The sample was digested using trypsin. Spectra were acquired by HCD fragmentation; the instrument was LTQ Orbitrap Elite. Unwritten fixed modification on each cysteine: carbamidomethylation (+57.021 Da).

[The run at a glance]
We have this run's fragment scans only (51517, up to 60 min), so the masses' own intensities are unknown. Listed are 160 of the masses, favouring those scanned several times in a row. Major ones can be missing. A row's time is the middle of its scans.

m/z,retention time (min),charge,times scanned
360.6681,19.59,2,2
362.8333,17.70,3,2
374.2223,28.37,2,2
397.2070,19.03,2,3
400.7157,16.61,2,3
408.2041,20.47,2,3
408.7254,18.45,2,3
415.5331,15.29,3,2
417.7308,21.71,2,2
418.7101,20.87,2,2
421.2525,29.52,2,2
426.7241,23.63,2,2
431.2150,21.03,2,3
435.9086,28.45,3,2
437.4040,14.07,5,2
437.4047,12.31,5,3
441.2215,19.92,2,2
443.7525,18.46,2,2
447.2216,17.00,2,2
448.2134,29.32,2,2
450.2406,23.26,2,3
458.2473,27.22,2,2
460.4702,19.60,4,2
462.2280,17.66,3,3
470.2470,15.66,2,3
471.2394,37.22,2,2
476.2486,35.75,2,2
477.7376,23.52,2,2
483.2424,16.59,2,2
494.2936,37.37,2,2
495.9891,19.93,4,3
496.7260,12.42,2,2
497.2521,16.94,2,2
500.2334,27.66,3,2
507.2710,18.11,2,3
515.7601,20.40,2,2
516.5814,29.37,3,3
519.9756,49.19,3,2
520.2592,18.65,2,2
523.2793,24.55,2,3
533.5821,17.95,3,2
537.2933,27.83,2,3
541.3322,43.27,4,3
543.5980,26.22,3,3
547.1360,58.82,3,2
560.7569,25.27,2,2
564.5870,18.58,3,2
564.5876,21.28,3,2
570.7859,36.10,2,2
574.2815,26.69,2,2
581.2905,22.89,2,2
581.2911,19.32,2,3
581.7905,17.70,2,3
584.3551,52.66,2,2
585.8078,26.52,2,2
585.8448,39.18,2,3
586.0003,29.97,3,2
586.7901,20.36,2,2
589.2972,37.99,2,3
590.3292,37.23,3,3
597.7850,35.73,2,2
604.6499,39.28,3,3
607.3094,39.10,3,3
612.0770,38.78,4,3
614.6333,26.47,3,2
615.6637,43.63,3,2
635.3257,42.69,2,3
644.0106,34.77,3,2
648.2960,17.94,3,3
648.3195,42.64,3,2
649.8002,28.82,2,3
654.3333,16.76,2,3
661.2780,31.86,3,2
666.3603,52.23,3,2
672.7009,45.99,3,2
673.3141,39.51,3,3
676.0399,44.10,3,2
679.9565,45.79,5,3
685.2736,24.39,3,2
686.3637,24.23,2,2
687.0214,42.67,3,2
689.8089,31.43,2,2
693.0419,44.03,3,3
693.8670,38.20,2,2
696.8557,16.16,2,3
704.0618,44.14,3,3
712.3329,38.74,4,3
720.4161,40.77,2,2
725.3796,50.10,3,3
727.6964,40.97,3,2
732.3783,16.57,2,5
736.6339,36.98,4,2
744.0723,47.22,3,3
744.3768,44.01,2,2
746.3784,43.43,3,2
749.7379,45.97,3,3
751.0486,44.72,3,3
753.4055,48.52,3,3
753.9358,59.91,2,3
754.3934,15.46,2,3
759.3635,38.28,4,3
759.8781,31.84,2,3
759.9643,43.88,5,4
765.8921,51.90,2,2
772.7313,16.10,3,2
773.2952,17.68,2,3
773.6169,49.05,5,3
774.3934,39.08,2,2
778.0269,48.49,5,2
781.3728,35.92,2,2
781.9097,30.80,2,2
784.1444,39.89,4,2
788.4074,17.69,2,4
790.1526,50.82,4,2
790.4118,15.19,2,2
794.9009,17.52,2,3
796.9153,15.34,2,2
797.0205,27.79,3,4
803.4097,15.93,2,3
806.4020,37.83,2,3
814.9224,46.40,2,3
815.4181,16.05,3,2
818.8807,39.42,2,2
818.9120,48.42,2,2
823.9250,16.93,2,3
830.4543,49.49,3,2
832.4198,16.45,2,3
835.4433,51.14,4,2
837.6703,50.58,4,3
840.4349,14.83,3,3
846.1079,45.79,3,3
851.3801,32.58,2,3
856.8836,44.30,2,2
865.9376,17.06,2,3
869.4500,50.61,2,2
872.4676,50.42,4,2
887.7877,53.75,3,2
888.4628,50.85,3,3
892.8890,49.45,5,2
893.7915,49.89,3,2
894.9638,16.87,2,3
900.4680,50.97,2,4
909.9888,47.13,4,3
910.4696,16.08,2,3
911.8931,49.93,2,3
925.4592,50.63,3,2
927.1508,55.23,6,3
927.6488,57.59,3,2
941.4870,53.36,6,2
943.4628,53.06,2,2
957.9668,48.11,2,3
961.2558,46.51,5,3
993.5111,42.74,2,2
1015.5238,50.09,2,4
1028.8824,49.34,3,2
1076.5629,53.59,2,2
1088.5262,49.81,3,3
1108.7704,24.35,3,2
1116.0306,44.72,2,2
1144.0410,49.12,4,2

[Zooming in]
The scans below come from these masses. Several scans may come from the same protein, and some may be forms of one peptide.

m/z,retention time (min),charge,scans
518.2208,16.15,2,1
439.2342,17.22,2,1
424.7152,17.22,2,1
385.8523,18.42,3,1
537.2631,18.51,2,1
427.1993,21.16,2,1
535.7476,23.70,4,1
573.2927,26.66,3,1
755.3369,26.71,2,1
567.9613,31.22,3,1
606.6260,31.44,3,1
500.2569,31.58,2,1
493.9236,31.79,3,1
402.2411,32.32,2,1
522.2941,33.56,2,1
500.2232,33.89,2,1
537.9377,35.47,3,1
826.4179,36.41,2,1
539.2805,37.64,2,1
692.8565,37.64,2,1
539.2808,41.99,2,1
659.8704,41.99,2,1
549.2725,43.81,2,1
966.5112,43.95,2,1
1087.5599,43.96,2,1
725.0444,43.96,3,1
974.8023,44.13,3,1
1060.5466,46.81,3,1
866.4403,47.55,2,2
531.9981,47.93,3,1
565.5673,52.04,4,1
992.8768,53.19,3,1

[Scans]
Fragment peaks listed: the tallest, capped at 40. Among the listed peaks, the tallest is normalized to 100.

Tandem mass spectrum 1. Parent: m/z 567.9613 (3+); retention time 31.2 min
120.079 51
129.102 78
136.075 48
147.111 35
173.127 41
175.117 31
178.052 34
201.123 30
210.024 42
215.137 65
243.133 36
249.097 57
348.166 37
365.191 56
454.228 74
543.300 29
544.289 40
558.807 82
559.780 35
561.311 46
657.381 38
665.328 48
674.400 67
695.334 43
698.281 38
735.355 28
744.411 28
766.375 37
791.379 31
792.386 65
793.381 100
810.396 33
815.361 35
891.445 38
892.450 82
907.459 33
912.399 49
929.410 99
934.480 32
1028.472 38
Top candidate: QHVPVLVNEDMVGHK
ID confidence: 0.90
Peaks accounted for: 147.111: y1, 815.361: y7, 929.410: y8, 1028.472: y9, 365.191: b3, 561.311: b5, 674.400: b6, 129.102: y1-H2O, 912.399: y8-NH3, 249.097: b2-NH3, 348.166: b3-NH3, 543.300: b5-H2O, 544.289: b5-NH3, 657.381: b6-NH3

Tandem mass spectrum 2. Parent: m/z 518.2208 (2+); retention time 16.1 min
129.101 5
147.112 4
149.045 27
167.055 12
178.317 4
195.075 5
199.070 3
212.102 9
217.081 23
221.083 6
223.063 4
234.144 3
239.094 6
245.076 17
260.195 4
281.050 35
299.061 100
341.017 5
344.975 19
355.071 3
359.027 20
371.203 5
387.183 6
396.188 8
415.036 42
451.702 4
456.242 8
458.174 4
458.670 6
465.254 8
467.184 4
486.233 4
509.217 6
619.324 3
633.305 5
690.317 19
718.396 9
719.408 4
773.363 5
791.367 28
Top candidate: DETGFDHSK
ID confidence: 0.99
Peaks accounted for: 147.112: y1, 234.144: y2, 371.203: y3, 486.233: y4, 633.305: y5, 690.317: y6, 791.367: y7, 396.188: y7²⁺, 245.076: b2, 129.101: y1-H2O, 773.363: y7-H2O, 387.183: y7-H2O²⁺, 451.702: y8-H2O²⁺, 217.081: a2, 509.217: prec-H2O²⁺

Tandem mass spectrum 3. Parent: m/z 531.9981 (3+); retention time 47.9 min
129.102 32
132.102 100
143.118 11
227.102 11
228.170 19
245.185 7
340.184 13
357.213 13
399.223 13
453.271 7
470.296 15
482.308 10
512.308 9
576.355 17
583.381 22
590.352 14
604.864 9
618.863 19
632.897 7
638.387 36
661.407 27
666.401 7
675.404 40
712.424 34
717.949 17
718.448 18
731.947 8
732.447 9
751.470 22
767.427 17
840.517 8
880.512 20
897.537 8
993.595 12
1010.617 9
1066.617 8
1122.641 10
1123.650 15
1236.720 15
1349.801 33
Top candidate: VKELLEKPEILGII
ID confidence: 0.90
Peaks accounted for: 132.102: y1, 245.185: y2, 228.170: b2, 357.213: b3, 470.296: b4, 583.381: b5, 712.424: b6, 840.517: b7, 1066.617: b9, 590.352: b10²⁺, 1349.801: b12, 675.404: b12²⁺, 731.947: b13²⁺, 993.595: y9-H2O, 340.184: b3-NH3, 453.271: b4-NH3, 638.387: b11-NH3²⁺, 666.401: b12-H2O²⁺, 227.102: internal PE, 732.447: b13²⁺ 13C

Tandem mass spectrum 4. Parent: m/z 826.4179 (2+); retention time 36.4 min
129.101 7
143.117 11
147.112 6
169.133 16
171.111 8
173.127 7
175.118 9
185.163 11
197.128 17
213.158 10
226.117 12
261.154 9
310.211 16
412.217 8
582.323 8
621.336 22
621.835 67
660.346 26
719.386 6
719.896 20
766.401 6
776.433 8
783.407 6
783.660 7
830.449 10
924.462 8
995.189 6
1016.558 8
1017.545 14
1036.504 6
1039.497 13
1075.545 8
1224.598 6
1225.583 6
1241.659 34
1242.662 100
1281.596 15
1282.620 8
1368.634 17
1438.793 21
Top candidate: GILSGGQDSATQYLNK
ID confidence: 0.99
Peaks accounted for: 147.112: y1, 261.154: y2, 766.401: y6, 924.462: y8, 1039.497: y9, 1281.596: y12, 1368.634: y13, 171.111: b2, 129.101: y1-H2O, 143.117: a2

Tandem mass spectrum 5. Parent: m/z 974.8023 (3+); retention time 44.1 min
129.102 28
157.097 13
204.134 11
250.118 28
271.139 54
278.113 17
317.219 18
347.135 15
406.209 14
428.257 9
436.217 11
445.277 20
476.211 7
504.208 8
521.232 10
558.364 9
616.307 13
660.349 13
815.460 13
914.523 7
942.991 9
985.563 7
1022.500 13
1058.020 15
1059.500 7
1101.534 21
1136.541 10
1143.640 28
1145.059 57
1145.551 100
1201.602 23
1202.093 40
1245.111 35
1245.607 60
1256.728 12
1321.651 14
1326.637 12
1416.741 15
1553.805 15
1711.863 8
Top candidate: GVNYSISSACATSAHCIGTAVEQIQLGK
ID confidence: 0.99
Peaks accounted for: 204.134: y2, 317.219: y3, 445.277: y4, 558.364: y5, 815.460: y7, 914.523: y8, 985.563: y9, 1143.640: y11, 1256.728: y12, 1416.741: y13, 1553.805: y14, 1711.863: y16, 1022.500: y19²⁺, 1058.020: y20²⁺, 1101.534: y21²⁺, 1145.059: y22²⁺, 1201.602: y23²⁺, 1245.111: y24²⁺, 1326.637: y25²⁺, 157.097: b2, 271.139: b3, 521.232: b5, 428.257: y4-NH3, 1136.541: y22-NH3²⁺, 504.208: b5-NH3, 616.307: b6-H2O, 129.102: a2, 250.118: internal NY-CO, 278.113: internal NY, 1202.093: y23²⁺ 13C, 1245.607: y24²⁺ 13C

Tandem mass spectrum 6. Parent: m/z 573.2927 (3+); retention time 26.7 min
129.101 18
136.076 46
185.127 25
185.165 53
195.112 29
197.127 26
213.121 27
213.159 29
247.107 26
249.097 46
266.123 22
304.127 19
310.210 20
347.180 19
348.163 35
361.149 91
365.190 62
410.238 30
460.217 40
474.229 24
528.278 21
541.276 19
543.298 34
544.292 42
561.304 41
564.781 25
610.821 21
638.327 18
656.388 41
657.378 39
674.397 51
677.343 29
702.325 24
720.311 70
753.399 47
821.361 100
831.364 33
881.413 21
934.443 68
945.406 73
Against scan 1, this peptide measures about 15.99 Da heavier. Shared peaks include scan 1's b3, b5 and b6. Moved by the same mass: scan 1's y7 to 831.364, y8 to 945.406.
Top candidate: QHVPVLVNEDM(ox)VGHK
ID confidence: 0.99
Peaks accounted for: 702.325: y6, 831.364: y7, 945.406: y8, 677.343: y12²⁺, 266.123: b2, 365.190: b3, 561.304: b5, 674.397: b6, 129.101: y1-H2O, 638.327: y6-CH4SO, 881.413: y8-CH4SO, 249.097: b2-NH3, 347.180: b3-H2O, 348.163: b3-NH3, 543.298: b5-H2O, 544.292: b5-NH3, 656.388: b6-H2O, 657.378: b6-NH3, 310.210: internal PVL

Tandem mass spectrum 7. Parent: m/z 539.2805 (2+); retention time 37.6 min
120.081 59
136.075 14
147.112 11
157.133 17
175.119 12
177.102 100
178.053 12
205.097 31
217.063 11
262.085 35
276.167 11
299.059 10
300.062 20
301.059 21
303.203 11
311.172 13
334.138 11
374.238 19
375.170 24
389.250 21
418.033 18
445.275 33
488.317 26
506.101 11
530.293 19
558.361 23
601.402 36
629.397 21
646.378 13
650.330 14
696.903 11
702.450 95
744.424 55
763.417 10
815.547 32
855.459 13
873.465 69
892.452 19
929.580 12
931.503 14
Top candidate: GFEDALAAGVK
ID confidence: 0.99
Peaks accounted for: 147.112: y1, 303.203: y3, 374.238: y4, 445.275: y5, 558.361: y6, 629.397: y7, 744.424: y8, 873.465: y9, 205.097: b2, 334.138: b3, 855.459: y9-H2O, 177.102: a2, 120.081: imm. F
Further peaks fit a co-eluting peptide: M(ox)NLTLVITR (2+, m/z 538.81): 175.119: y1, 262.085: b2, 276.167: y2, 375.170: b3, 389.250: y3, 488.317: y4, 601.402: y5, 702.450: y6, 929.580: y8

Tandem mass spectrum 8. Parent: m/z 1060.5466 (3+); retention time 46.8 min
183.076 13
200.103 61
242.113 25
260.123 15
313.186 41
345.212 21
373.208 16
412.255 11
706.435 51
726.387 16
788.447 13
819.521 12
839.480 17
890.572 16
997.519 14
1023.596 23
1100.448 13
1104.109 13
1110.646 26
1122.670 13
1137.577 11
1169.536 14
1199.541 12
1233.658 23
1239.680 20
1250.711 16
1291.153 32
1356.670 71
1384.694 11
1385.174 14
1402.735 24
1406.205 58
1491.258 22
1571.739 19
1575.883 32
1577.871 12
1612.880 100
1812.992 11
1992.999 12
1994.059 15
Top candidate: AQIVADYQQAVGDTGSPEVQVALLTHNINK
ID confidence: 0.90
Peaks accounted for: 726.387: y6, 839.480: y7, 1023.596: y9, 1122.670: y10, 1250.711: y11, 1575.883: y14, 788.447: y14²⁺, 1384.694: y26²⁺, 200.103: b2, 313.186: b3, 412.255: b4, 1137.577: y22-NH3²⁺, 183.076: b2-NH3, 242.113: internal GSP

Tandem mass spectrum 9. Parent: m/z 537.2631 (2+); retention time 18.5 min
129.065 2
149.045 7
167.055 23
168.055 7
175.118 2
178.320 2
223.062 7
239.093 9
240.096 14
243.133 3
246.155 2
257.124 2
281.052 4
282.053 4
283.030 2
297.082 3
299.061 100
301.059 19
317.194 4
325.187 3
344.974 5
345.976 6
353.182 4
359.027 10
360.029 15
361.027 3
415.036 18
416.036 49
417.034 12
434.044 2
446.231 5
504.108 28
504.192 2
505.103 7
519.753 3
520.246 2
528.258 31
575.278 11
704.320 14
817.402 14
Top candidate: QQLEEEAAR
ID confidence: 0.99
Peaks accounted for: 175.118: y1, 246.155: y2, 317.194: y3, 446.231: y4, 575.278: y5, 704.320: y6, 817.402: y7, 257.124: b2, 240.096: b2-NH3, 353.182: b3-NH3, 528.258: prec-H2O²⁺

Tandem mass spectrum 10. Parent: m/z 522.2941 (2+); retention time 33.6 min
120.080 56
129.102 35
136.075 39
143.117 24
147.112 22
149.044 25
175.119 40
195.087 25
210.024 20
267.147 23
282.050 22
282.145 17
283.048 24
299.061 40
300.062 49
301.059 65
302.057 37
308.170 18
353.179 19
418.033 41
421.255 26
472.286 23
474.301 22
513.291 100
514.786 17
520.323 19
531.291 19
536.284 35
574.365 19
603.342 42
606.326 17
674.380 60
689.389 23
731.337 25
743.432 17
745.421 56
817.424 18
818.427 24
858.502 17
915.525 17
Top candidate: QGLAAEVSLR
ID confidence: 0.99
Peaks accounted for: 175.119: y1, 474.301: y4, 603.342: y5, 674.380: y6, 745.421: y7, 858.502: y8, 915.525: y9, 282.145: b3-NH3, 353.179: b4-NH3, 513.291: prec-H2O²⁺

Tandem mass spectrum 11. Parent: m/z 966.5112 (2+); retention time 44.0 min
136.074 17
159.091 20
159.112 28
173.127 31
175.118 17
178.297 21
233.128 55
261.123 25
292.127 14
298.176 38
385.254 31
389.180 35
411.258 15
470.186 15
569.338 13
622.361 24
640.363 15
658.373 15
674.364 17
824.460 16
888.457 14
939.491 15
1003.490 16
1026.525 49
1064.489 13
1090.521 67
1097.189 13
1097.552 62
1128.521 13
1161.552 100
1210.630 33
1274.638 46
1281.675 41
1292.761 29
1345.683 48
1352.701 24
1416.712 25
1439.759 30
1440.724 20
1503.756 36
Top candidate: LTTLSAALASN(deam)DVAAM(ox)PIR
ID confidence: 0.99
Peaks accounted for: 175.118: y1, 385.254: y3, 674.364: y6, 888.457: y8, 1003.490: y9, 1090.521: y10, 1161.552: y11, 1274.638: y12, 1345.683: y13, 1416.712: y14, 1503.756: y15, 658.373: b7, 824.460: y8-CH4SO, 939.491: y9-CH4SO, 1026.525: y10-CH4SO, 1097.552: y11-CH4SO, 1281.675: y13-CH4SO, 298.176: b3-H2O, 411.258: b4-H2O, 640.363: b7-H2O

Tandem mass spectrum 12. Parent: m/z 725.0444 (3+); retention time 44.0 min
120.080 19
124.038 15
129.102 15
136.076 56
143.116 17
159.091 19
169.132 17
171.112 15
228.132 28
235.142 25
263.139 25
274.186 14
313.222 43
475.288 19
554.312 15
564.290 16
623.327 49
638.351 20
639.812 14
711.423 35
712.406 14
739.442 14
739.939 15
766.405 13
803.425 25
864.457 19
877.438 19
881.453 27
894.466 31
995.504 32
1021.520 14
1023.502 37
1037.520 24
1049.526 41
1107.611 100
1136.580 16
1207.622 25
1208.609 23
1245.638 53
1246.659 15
Top candidate: YVLVAQEYALEQQYTVQK
ID confidence: 0.99
Peaks accounted for: 638.351: y5, 766.405: y6, 894.466: y7, 1023.502: y8, 1136.580: y9, 1207.622: y10, 263.139: b2, 475.288: b4, 803.425: b7, 1037.520: b9, 129.102: y1-H2O, 877.438: y7-NH3, 235.142: a2, 136.076: imm. Y

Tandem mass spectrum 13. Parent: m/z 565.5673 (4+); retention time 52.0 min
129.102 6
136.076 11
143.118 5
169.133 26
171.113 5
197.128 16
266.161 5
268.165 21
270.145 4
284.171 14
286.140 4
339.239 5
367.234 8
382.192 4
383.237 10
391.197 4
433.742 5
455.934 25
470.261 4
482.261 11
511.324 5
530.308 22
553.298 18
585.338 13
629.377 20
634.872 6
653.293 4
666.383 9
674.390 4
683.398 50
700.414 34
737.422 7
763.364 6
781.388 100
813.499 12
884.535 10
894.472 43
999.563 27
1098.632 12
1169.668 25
Top candidate: YGYKPTAIPVAVDALAVFVHK
ID confidence: 0.99
Peaks accounted for: 284.171: y2, 383.237: y3, 530.308: y4, 629.377: y5, 700.414: y6, 813.499: y7, 884.535: y8, 999.563: y9, 1098.632: y10, 1169.668: y11, 585.338: y11²⁺, 634.872: y12²⁺, 683.398: y13²⁺, 455.934: y13³⁺, 781.388: b7, 391.197: b7²⁺, 894.472: b8, 129.102: y1-H2O, 266.161: y2-H2O, 674.390: y13-H2O²⁺, 382.192: b7-H2O²⁺, 143.118: internal VA-CO, 169.133: internal PV-CO, 171.113: internal VA, 197.128: internal PV, 268.165: internal PVA, 270.145: internal PTA, 286.140: internal AVD, 367.234: internal PVAV, 482.261: internal PVAVD, 553.298: internal PVAVDA, 136.076: imm. Y

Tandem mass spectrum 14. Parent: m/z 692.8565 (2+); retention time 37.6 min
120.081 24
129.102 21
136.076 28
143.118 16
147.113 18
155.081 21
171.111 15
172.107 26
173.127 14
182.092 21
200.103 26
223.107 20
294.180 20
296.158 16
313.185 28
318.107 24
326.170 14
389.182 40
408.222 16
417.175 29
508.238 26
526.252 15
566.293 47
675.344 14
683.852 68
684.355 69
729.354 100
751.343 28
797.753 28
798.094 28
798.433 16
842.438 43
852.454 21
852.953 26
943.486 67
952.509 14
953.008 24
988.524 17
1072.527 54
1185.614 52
Top candidate: QALETIYGTNFK
ID confidence: 0.99
Peaks accounted for: 147.113: y1, 294.180: y2, 408.222: y3, 566.293: y5, 729.354: y6, 842.438: y7, 943.486: y8, 1072.527: y9, 1185.614: y10, 200.103: b2, 313.185: b3, 129.102: y1-H2O, 182.092: b2-H2O, 296.158: b3-NH3, 526.252: b5-NH3, 172.107: a2, 683.852: prec-H2O²⁺, 120.081: imm. F, 136.076: imm. Y, 684.355: prec-H2O²⁺ 13C

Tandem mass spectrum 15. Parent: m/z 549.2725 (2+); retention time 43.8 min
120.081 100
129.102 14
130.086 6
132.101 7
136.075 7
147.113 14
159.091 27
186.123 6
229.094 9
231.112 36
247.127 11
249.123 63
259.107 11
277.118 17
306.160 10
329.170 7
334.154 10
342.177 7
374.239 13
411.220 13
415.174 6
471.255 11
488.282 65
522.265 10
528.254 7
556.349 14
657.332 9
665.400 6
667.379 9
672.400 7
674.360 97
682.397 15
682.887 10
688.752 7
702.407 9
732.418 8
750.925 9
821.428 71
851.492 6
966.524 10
Top candidate: EFFWNNIK
ID confidence: 0.99
Peaks accounted for: 147.113: y1, 374.239: y3, 488.282: y4, 674.360: y5, 821.428: y6, 411.220: y6²⁺, 277.118: b2, 129.102: y1-H2O, 130.086: y1-NH3, 471.255: y4-NH3, 657.332: y5-NH3, 329.170: y5-NH3²⁺, 259.107: b2-H2O, 249.123: a2, 229.094: internal NN, 306.160: internal FW-CO, 334.154: internal FW, 342.177: internal NNI, 415.174: internal WNN, 528.254: internal WNNI, 120.081: imm. F, 159.091: imm. W

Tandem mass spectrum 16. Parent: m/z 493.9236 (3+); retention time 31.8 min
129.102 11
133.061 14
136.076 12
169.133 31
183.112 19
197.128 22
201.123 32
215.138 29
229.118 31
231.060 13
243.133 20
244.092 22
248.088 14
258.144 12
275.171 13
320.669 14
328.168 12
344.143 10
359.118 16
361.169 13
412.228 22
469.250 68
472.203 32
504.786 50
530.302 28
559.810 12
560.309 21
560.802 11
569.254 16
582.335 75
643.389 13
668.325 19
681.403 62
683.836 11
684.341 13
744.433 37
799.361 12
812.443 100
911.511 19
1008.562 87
Top candidate: LDDQPVMVIGHQK
ID confidence: 0.99
Peaks accounted for: 275.171: y2, 412.228: y3, 469.250: y4, 582.335: y5, 681.403: y6, 812.443: y7, 911.511: y8, 1008.562: y9, 504.786: y9²⁺, 683.836: y12²⁺, 229.118: b2, 344.143: b3, 472.203: b4, 569.254: b5, 668.325: b6, 799.361: b7, 129.102: y1-H2O, 258.144: y2-NH3, 201.123: a2, 169.133: internal PV-CO, 197.128: internal PV, 231.060: internal DD, 244.092: internal DQ, 328.168: internal PVM, 359.118: internal DDQ, 684.341: y12²⁺ 13C

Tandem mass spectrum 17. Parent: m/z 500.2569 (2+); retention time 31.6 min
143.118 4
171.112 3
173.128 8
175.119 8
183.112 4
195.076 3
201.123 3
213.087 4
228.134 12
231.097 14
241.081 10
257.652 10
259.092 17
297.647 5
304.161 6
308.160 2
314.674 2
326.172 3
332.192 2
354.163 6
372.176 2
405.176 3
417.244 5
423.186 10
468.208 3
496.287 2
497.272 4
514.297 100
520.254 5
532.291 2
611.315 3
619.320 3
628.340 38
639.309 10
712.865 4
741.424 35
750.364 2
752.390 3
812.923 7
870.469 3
Top candidate: EELNPLER
ID confidence: 0.99
Peaks accounted for: 175.119: y1, 304.161: y2, 417.244: y3, 514.297: y4, 257.652: y4²⁺, 628.340: y5, 314.674: y5²⁺, 741.424: y6, 870.469: y7, 259.092: b2, 372.176: b3, 496.287: y4-H2O, 497.272: y4-NH3, 611.315: y5-NH3, 241.081: b2-H2O, 354.163: b3-H2O, 468.208: b4-H2O, 231.097: a2, 228.134: internal LN

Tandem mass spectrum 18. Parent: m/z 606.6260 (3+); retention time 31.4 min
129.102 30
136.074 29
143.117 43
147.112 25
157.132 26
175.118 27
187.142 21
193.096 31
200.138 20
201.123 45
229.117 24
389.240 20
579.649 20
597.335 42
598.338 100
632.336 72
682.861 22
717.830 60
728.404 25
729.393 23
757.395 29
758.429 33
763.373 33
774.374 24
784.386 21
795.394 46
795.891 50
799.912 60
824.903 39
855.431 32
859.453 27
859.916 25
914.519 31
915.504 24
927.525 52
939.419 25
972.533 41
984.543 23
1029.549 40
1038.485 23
Top candidate: TAEKAPDAAEAMGITADR
ID confidence: 0.90
Peaks accounted for: 175.118: y1, 632.336: y6, 763.373: y7, 784.386: b8, 855.431: b9, 1038.485: b11-NH3

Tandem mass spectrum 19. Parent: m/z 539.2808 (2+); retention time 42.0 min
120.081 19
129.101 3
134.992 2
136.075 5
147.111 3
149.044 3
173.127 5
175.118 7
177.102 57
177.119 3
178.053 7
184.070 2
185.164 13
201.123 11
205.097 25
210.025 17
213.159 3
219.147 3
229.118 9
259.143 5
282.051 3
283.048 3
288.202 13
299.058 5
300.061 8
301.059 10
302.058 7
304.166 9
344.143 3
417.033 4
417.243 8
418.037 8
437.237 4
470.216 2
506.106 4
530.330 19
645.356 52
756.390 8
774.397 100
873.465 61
Top candidate: GFVEDLELR
ID confidence: 0.99
Peaks accounted for: 175.118: y1, 288.202: y2, 417.243: y3, 530.330: y4, 645.356: y5, 774.397: y6, 873.465: y7, 437.237: y7²⁺, 205.097: b2, 304.166: b3, 756.390: y6-H2O, 177.102: a2, 201.123: internal VE-CO, 229.118: internal VE, 344.143: internal VED, 120.081: imm. F

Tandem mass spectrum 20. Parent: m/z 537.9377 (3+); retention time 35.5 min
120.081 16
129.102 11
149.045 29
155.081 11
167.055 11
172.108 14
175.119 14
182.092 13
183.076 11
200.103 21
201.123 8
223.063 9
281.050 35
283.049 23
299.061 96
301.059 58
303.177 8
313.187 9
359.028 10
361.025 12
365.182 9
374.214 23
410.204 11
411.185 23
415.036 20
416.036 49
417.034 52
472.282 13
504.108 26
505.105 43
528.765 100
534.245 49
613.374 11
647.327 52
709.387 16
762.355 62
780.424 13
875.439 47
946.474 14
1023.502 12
Top candidate: AQEFLNEATADFKK
ID confidence: 0.90
Peaks accounted for: 709.387: y6, 780.424: y7, 1023.502: y9, 200.103: b2, 129.102: y1-H2O, 182.092: b2-H2O, 183.076: b2-NH3, 172.108: a2, 120.081: imm. F

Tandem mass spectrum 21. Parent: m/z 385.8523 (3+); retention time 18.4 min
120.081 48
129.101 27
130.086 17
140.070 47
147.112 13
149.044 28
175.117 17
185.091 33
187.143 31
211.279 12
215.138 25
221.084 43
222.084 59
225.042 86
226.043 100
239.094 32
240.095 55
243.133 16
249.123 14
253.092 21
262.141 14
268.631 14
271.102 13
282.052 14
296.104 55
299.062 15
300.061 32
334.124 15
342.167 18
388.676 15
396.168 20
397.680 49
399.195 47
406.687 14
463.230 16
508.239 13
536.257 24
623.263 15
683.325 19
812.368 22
Top candidate: ETLEFHHDK
ID confidence: 0.99
Peaks accounted for: 147.112: y1, 262.141: y2, 399.195: y3, 536.257: y4, 268.631: y4²⁺, 683.325: y5, 342.167: y5²⁺, 812.368: y6, 406.687: y6²⁺, 463.230: y7²⁺, 129.101: y1-H2O, 130.086: y1-NH3, 397.680: y6-H2O²⁺, 120.081: imm. F

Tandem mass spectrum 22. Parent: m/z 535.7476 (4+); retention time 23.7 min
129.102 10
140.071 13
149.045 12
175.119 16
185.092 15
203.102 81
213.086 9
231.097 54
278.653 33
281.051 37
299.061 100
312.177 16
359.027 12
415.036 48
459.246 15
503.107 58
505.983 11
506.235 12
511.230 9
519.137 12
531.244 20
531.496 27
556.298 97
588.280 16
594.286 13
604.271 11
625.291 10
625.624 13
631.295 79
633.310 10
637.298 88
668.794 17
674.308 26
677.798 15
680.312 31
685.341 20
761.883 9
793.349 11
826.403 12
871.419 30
Top candidate: TEEEEKEHEKWEPFHR
ID confidence: 0.99
Peaks accounted for: 175.119: y1, 312.177: y2, 459.246: y3, 556.298: y4, 278.653: y4²⁺, 685.341: y5, 871.419: y6, 633.310: y9²⁺, 761.883: y11²⁺, 826.403: y12²⁺, 594.286: y13³⁺, 637.298: y14³⁺, 680.312: y15³⁺, 231.097: b2, 213.086: b2-H2O, 203.102: a2, 531.244: prec-H2O⁴⁺, 531.496: prec-NH3⁴⁺, 511.230: internal EPFH

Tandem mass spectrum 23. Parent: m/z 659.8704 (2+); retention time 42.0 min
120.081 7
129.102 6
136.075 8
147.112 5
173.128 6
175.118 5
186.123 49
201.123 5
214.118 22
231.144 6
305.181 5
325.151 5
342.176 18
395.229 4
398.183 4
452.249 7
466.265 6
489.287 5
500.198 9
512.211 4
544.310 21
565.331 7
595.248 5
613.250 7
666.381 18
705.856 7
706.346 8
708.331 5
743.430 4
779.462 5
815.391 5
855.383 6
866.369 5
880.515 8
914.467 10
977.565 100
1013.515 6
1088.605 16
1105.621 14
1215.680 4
Top candidate: NVQPTITLFSAK
ID confidence: 0.99
Peaks accounted for: 147.112: y1, 305.181: y3, 452.249: y4, 565.331: y5, 666.381: y6, 779.462: y7, 880.515: y8, 977.565: y9, 489.287: y9²⁺, 1105.621: y10, 214.118: b2, 342.176: b3, 129.102: y1-H2O, 201.123: y2-NH3, 1088.605: y10-NH3, 544.310: y10-H2O²⁺, 325.151: b3-NH3, 186.123: a2, 120.081: imm. F

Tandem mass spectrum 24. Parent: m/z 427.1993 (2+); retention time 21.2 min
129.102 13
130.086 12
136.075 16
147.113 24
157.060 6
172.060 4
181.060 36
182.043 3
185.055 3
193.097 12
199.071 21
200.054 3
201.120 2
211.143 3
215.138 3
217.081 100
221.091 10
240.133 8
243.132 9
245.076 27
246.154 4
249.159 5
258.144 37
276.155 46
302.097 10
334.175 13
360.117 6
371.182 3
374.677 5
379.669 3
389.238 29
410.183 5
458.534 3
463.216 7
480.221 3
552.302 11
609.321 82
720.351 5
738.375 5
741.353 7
Top candidate: DEGYIEK
ID confidence: 0.99
Peaks accounted for: 147.113: y1, 276.155: y2, 389.238: y3, 552.302: y4, 609.321: y5, 245.076: b2, 302.097: b3, 129.102: y1-H2O, 130.086: y1-NH3, 258.144: y2-H2O, 720.351: y6-H2O, 217.081: a2, 193.097: internal GY-CO, 215.138: internal IE-CO, 221.091: internal GY, 243.132: internal IE, 334.175: internal GYI, 463.216: internal EGYI, 136.075: imm. Y

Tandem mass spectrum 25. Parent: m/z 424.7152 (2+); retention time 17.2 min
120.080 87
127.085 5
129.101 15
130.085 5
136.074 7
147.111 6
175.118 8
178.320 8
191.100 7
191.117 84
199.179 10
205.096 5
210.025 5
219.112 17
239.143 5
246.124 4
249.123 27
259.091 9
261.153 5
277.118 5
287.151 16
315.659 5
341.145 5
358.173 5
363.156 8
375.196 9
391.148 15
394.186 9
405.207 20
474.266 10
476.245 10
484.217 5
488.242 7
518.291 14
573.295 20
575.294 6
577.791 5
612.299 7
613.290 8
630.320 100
Top candidate: AFGPTNNK
ID confidence: 0.99
Peaks accounted for: 147.111: y1, 261.153: y2, 375.196: y3, 476.245: y4, 573.295: y5, 287.151: y5²⁺, 630.320: y6, 315.659: y6²⁺, 219.112: b2, 129.101: y1-H2O, 130.085: y1-NH3, 358.173: y3-NH3, 612.299: y6-H2O, 613.290: y6-NH3, 191.117: a2, 205.096: internal FG, 120.080: imm. F

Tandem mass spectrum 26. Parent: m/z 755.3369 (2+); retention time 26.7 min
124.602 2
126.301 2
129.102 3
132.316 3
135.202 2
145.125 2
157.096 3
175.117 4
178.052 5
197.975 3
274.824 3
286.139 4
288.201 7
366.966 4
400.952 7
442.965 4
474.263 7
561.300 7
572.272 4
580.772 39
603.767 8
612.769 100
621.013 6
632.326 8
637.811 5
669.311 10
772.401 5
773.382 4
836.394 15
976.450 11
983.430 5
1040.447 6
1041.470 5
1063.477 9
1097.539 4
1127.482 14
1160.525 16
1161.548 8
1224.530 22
Top candidate: GDLPSGM(ox)GM(ox)ASGELR
ID confidence: 0.99
Peaks accounted for: 175.117: y1, 288.201: y2, 474.263: y4, 561.300: y5, 632.326: y6, 836.394: y8, 983.430: y9, 1040.447: y10, 1127.482: y11, 1224.530: y12, 612.769: y12²⁺, 669.311: y13²⁺, 286.139: b3, 976.450: y10-CH4SO, 1063.477: y11-CH4SO, 1160.525: y12-CH4SO, 580.772: y12-CH4SO²⁺, 603.767: y12-H2O²⁺

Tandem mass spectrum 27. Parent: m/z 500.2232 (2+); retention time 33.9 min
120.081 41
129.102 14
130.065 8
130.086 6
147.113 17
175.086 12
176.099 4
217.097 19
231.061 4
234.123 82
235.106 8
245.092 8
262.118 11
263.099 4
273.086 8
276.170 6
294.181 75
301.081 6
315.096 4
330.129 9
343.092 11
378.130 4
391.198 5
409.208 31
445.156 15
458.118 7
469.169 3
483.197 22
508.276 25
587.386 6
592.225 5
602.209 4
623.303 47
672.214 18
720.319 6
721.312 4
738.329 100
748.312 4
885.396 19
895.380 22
Top candidate: NFDDVDFK
ID confidence: 0.99
Peaks accounted for: 147.113: y1, 294.181: y2, 409.208: y3, 508.276: y4, 623.303: y5, 738.329: y6, 885.396: y7, 262.118: b2, 129.102: y1-H2O, 130.086: y1-NH3, 276.170: y2-H2O, 391.198: y3-H2O, 720.319: y6-H2O, 245.092: b2-NH3, 234.123: a2, 231.061: internal DD, 330.129: internal DDV, 378.130: internal FDD, 445.156: internal DDVD, 120.081: imm. F

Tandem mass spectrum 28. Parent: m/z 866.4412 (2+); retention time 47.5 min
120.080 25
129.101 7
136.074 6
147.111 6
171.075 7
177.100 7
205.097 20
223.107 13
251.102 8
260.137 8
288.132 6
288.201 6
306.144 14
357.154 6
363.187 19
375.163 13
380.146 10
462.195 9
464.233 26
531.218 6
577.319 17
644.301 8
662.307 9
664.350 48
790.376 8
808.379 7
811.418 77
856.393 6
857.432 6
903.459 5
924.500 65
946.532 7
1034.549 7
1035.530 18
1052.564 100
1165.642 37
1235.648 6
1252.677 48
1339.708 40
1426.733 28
Top candidate: FGTSSSLQIFSLTSEK
ID confidence: 0.99
Peaks accounted for: 147.111: y1, 363.187: y3, 464.233: y4, 577.319: y5, 664.350: y6, 811.418: y7, 924.500: y8, 1052.564: y9, 1165.642: y10, 1252.677: y11, 1339.708: y12, 1426.733: y13, 205.097: b2, 306.144: b3, 808.379: b8, 129.101: y1-H2O, 1034.549: y9-H2O, 1035.530: y9-NH3, 1235.648: y11-NH3, 288.132: b3-H2O, 375.163: b4-H2O, 462.195: b5-H2O, 662.307: b7-H2O, 790.376: b8-H2O, 903.459: b9-H2O, 177.100: a2, 857.432: prec-H2O²⁺, 120.080: imm. F

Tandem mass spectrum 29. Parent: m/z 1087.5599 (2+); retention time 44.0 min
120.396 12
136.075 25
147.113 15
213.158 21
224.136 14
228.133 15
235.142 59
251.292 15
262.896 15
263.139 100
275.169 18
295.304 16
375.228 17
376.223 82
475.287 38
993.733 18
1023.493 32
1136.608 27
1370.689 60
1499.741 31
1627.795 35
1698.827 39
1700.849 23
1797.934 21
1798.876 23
Top candidate: YVLVAQEYALEQQYTVQK isolated at M+1
ID confidence: 0.99
Peaks accounted for: 147.113: y1, 275.169: y2, 1023.493: y8, 1136.608: y9, 1370.689: y11, 1499.741: y12, 1627.795: y13, 1797.934: y15, 263.139: b2, 376.223: b3, 475.287: b4, 1698.827: b14, 235.142: a2, 213.158: internal VL, 228.133: internal VQ, 136.075: imm. Y

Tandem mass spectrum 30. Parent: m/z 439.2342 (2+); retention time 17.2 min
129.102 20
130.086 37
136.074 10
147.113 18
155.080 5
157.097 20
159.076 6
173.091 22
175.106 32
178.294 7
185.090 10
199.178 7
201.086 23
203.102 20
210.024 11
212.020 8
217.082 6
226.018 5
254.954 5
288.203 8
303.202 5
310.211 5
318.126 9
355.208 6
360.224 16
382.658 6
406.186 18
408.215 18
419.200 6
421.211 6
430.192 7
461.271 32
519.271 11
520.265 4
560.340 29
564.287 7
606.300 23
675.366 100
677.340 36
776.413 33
Top candidate: TTDVTGGVK
ID confidence: 0.99
Peaks accounted for: 147.113: y1, 303.202: y3, 360.224: y4, 461.271: y5, 560.340: y6, 675.366: y7, 776.413: y8, 203.102: b2, 318.126: b3, 129.102: y1-H2O, 130.086: y1-NH3, 185.090: b2-H2O, 175.106: a2, 157.097: internal GV, 159.076: internal TG, 217.082: internal TD

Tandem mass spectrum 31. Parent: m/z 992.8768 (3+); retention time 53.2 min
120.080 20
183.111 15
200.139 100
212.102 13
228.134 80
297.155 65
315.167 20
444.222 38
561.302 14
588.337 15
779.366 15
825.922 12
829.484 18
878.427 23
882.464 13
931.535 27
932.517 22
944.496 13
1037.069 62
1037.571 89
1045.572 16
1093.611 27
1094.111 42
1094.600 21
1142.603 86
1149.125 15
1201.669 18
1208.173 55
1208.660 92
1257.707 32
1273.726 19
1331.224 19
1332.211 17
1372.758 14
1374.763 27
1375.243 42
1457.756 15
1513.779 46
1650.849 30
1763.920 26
Top candidate: NLSFVTQLPLVLHGGSGIPTDQIQEAIK isolated at M+1
ID confidence: 0.99
Peaks accounted for: 588.337: y5, 829.484: y7, 944.496: y8, 1045.572: y9, 1142.603: y10, 1513.779: y15, 1650.849: y16, 825.922: y16²⁺, 1763.920: y17, 882.464: y17²⁺, 1037.069: y20²⁺, 1093.611: y21²⁺, 1208.173: y23²⁺, 1257.707: y24²⁺, 1331.224: y25²⁺, 1374.763: y26²⁺, 228.134: b2, 315.167: b3, 561.302: b5, 1149.125: y22-NH3²⁺, 297.155: b3-H2O, 444.222: b4-H2O, 200.139: a2, 120.080: imm. F, 1037.571: y20²⁺ 13C, 1094.111: y21²⁺ 13C

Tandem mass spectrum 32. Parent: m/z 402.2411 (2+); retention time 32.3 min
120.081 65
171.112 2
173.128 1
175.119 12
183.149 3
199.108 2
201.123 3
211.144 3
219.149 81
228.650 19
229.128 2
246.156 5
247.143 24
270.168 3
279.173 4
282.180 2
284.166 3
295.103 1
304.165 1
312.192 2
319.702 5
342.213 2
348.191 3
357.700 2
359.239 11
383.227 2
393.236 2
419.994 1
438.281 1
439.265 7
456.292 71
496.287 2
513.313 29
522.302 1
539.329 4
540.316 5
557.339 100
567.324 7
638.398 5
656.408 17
Top candidate: FVTPLAR
ID confidence: 0.99
Peaks accounted for: 175.119: y1, 246.156: y2, 359.239: y3, 456.292: y4, 228.650: y4²⁺, 557.339: y5, 279.173: y5²⁺, 656.408: y6, 247.143: b2, 348.191: b3, 229.128: y2-NH3, 342.213: y3-NH3, 438.281: y4-H2O, 439.265: y4-NH3, 539.329: y5-H2O, 270.168: y5-H2O²⁺, 638.398: y6-H2O, 319.702: y6-H2O²⁺, 540.316: b5-H2O, 219.149: a2, 393.236: prec-H2O²⁺, 171.112: internal TP-CO, 173.128: internal VT-CO, 183.149: internal PL-CO, 199.108: internal TP, 201.123: internal VT, 211.144: internal PL, 282.180: internal PLA, 312.192: internal TPL, 383.227: internal TPLA, 120.081: imm. F

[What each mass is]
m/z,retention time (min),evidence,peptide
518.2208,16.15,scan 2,DETGFDHSK
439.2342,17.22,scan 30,TTDVTGGVK
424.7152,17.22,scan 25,AFGPTNNK
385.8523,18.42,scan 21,ETLEFHHDK
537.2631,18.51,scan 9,QQLEEEAAR
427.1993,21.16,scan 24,DEGYIEK
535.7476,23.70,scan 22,TEEEEKEHEKWEPFHR
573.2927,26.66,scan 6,QHVPVLVNEDM(ox)VGHK
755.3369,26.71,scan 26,GDLPSGM(ox)GM(ox)ASGELR
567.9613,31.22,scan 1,QHVPVLVNEDMVGHK
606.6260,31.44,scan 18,TAEKAPDAAEAMGITADR
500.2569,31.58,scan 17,EELNPLER
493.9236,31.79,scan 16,LDDQPVMVIGHQK
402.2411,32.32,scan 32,FVTPLAR
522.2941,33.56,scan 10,QGLAAEVSLR
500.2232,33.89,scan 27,NFDDVDFK
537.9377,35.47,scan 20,AQEFLNEATADFKK
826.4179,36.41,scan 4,GILSGGQDSATQYLNK
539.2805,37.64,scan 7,GFEDALAAGVK
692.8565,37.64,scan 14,QALETIYGTNFK
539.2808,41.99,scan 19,GFVEDLELR
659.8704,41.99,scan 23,NVQPTITLFSAK
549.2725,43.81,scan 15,EFFWNNIK
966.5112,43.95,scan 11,LTTLSAALASN(deam)DVAAM(ox)PIR
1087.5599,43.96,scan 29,YVLVAQEYALEQQYTVQK isolated at M+1
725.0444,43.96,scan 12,YVLVAQEYALEQQYTVQK
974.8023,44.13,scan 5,GVNYSISSACATSAHCIGTAVEQIQLGK
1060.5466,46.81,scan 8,AQIVADYQQAVGDTGSPEVQVALLTHNINK
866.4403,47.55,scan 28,FGTSSSLQIFSLTSEK
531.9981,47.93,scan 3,VKELLEKPEILGII
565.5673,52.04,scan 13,YGYKPTAIPVAVDALAVFVHK
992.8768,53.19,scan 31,NLSFVTQLPLVLHGGSGIPTDQIQEAIK isolated at M+1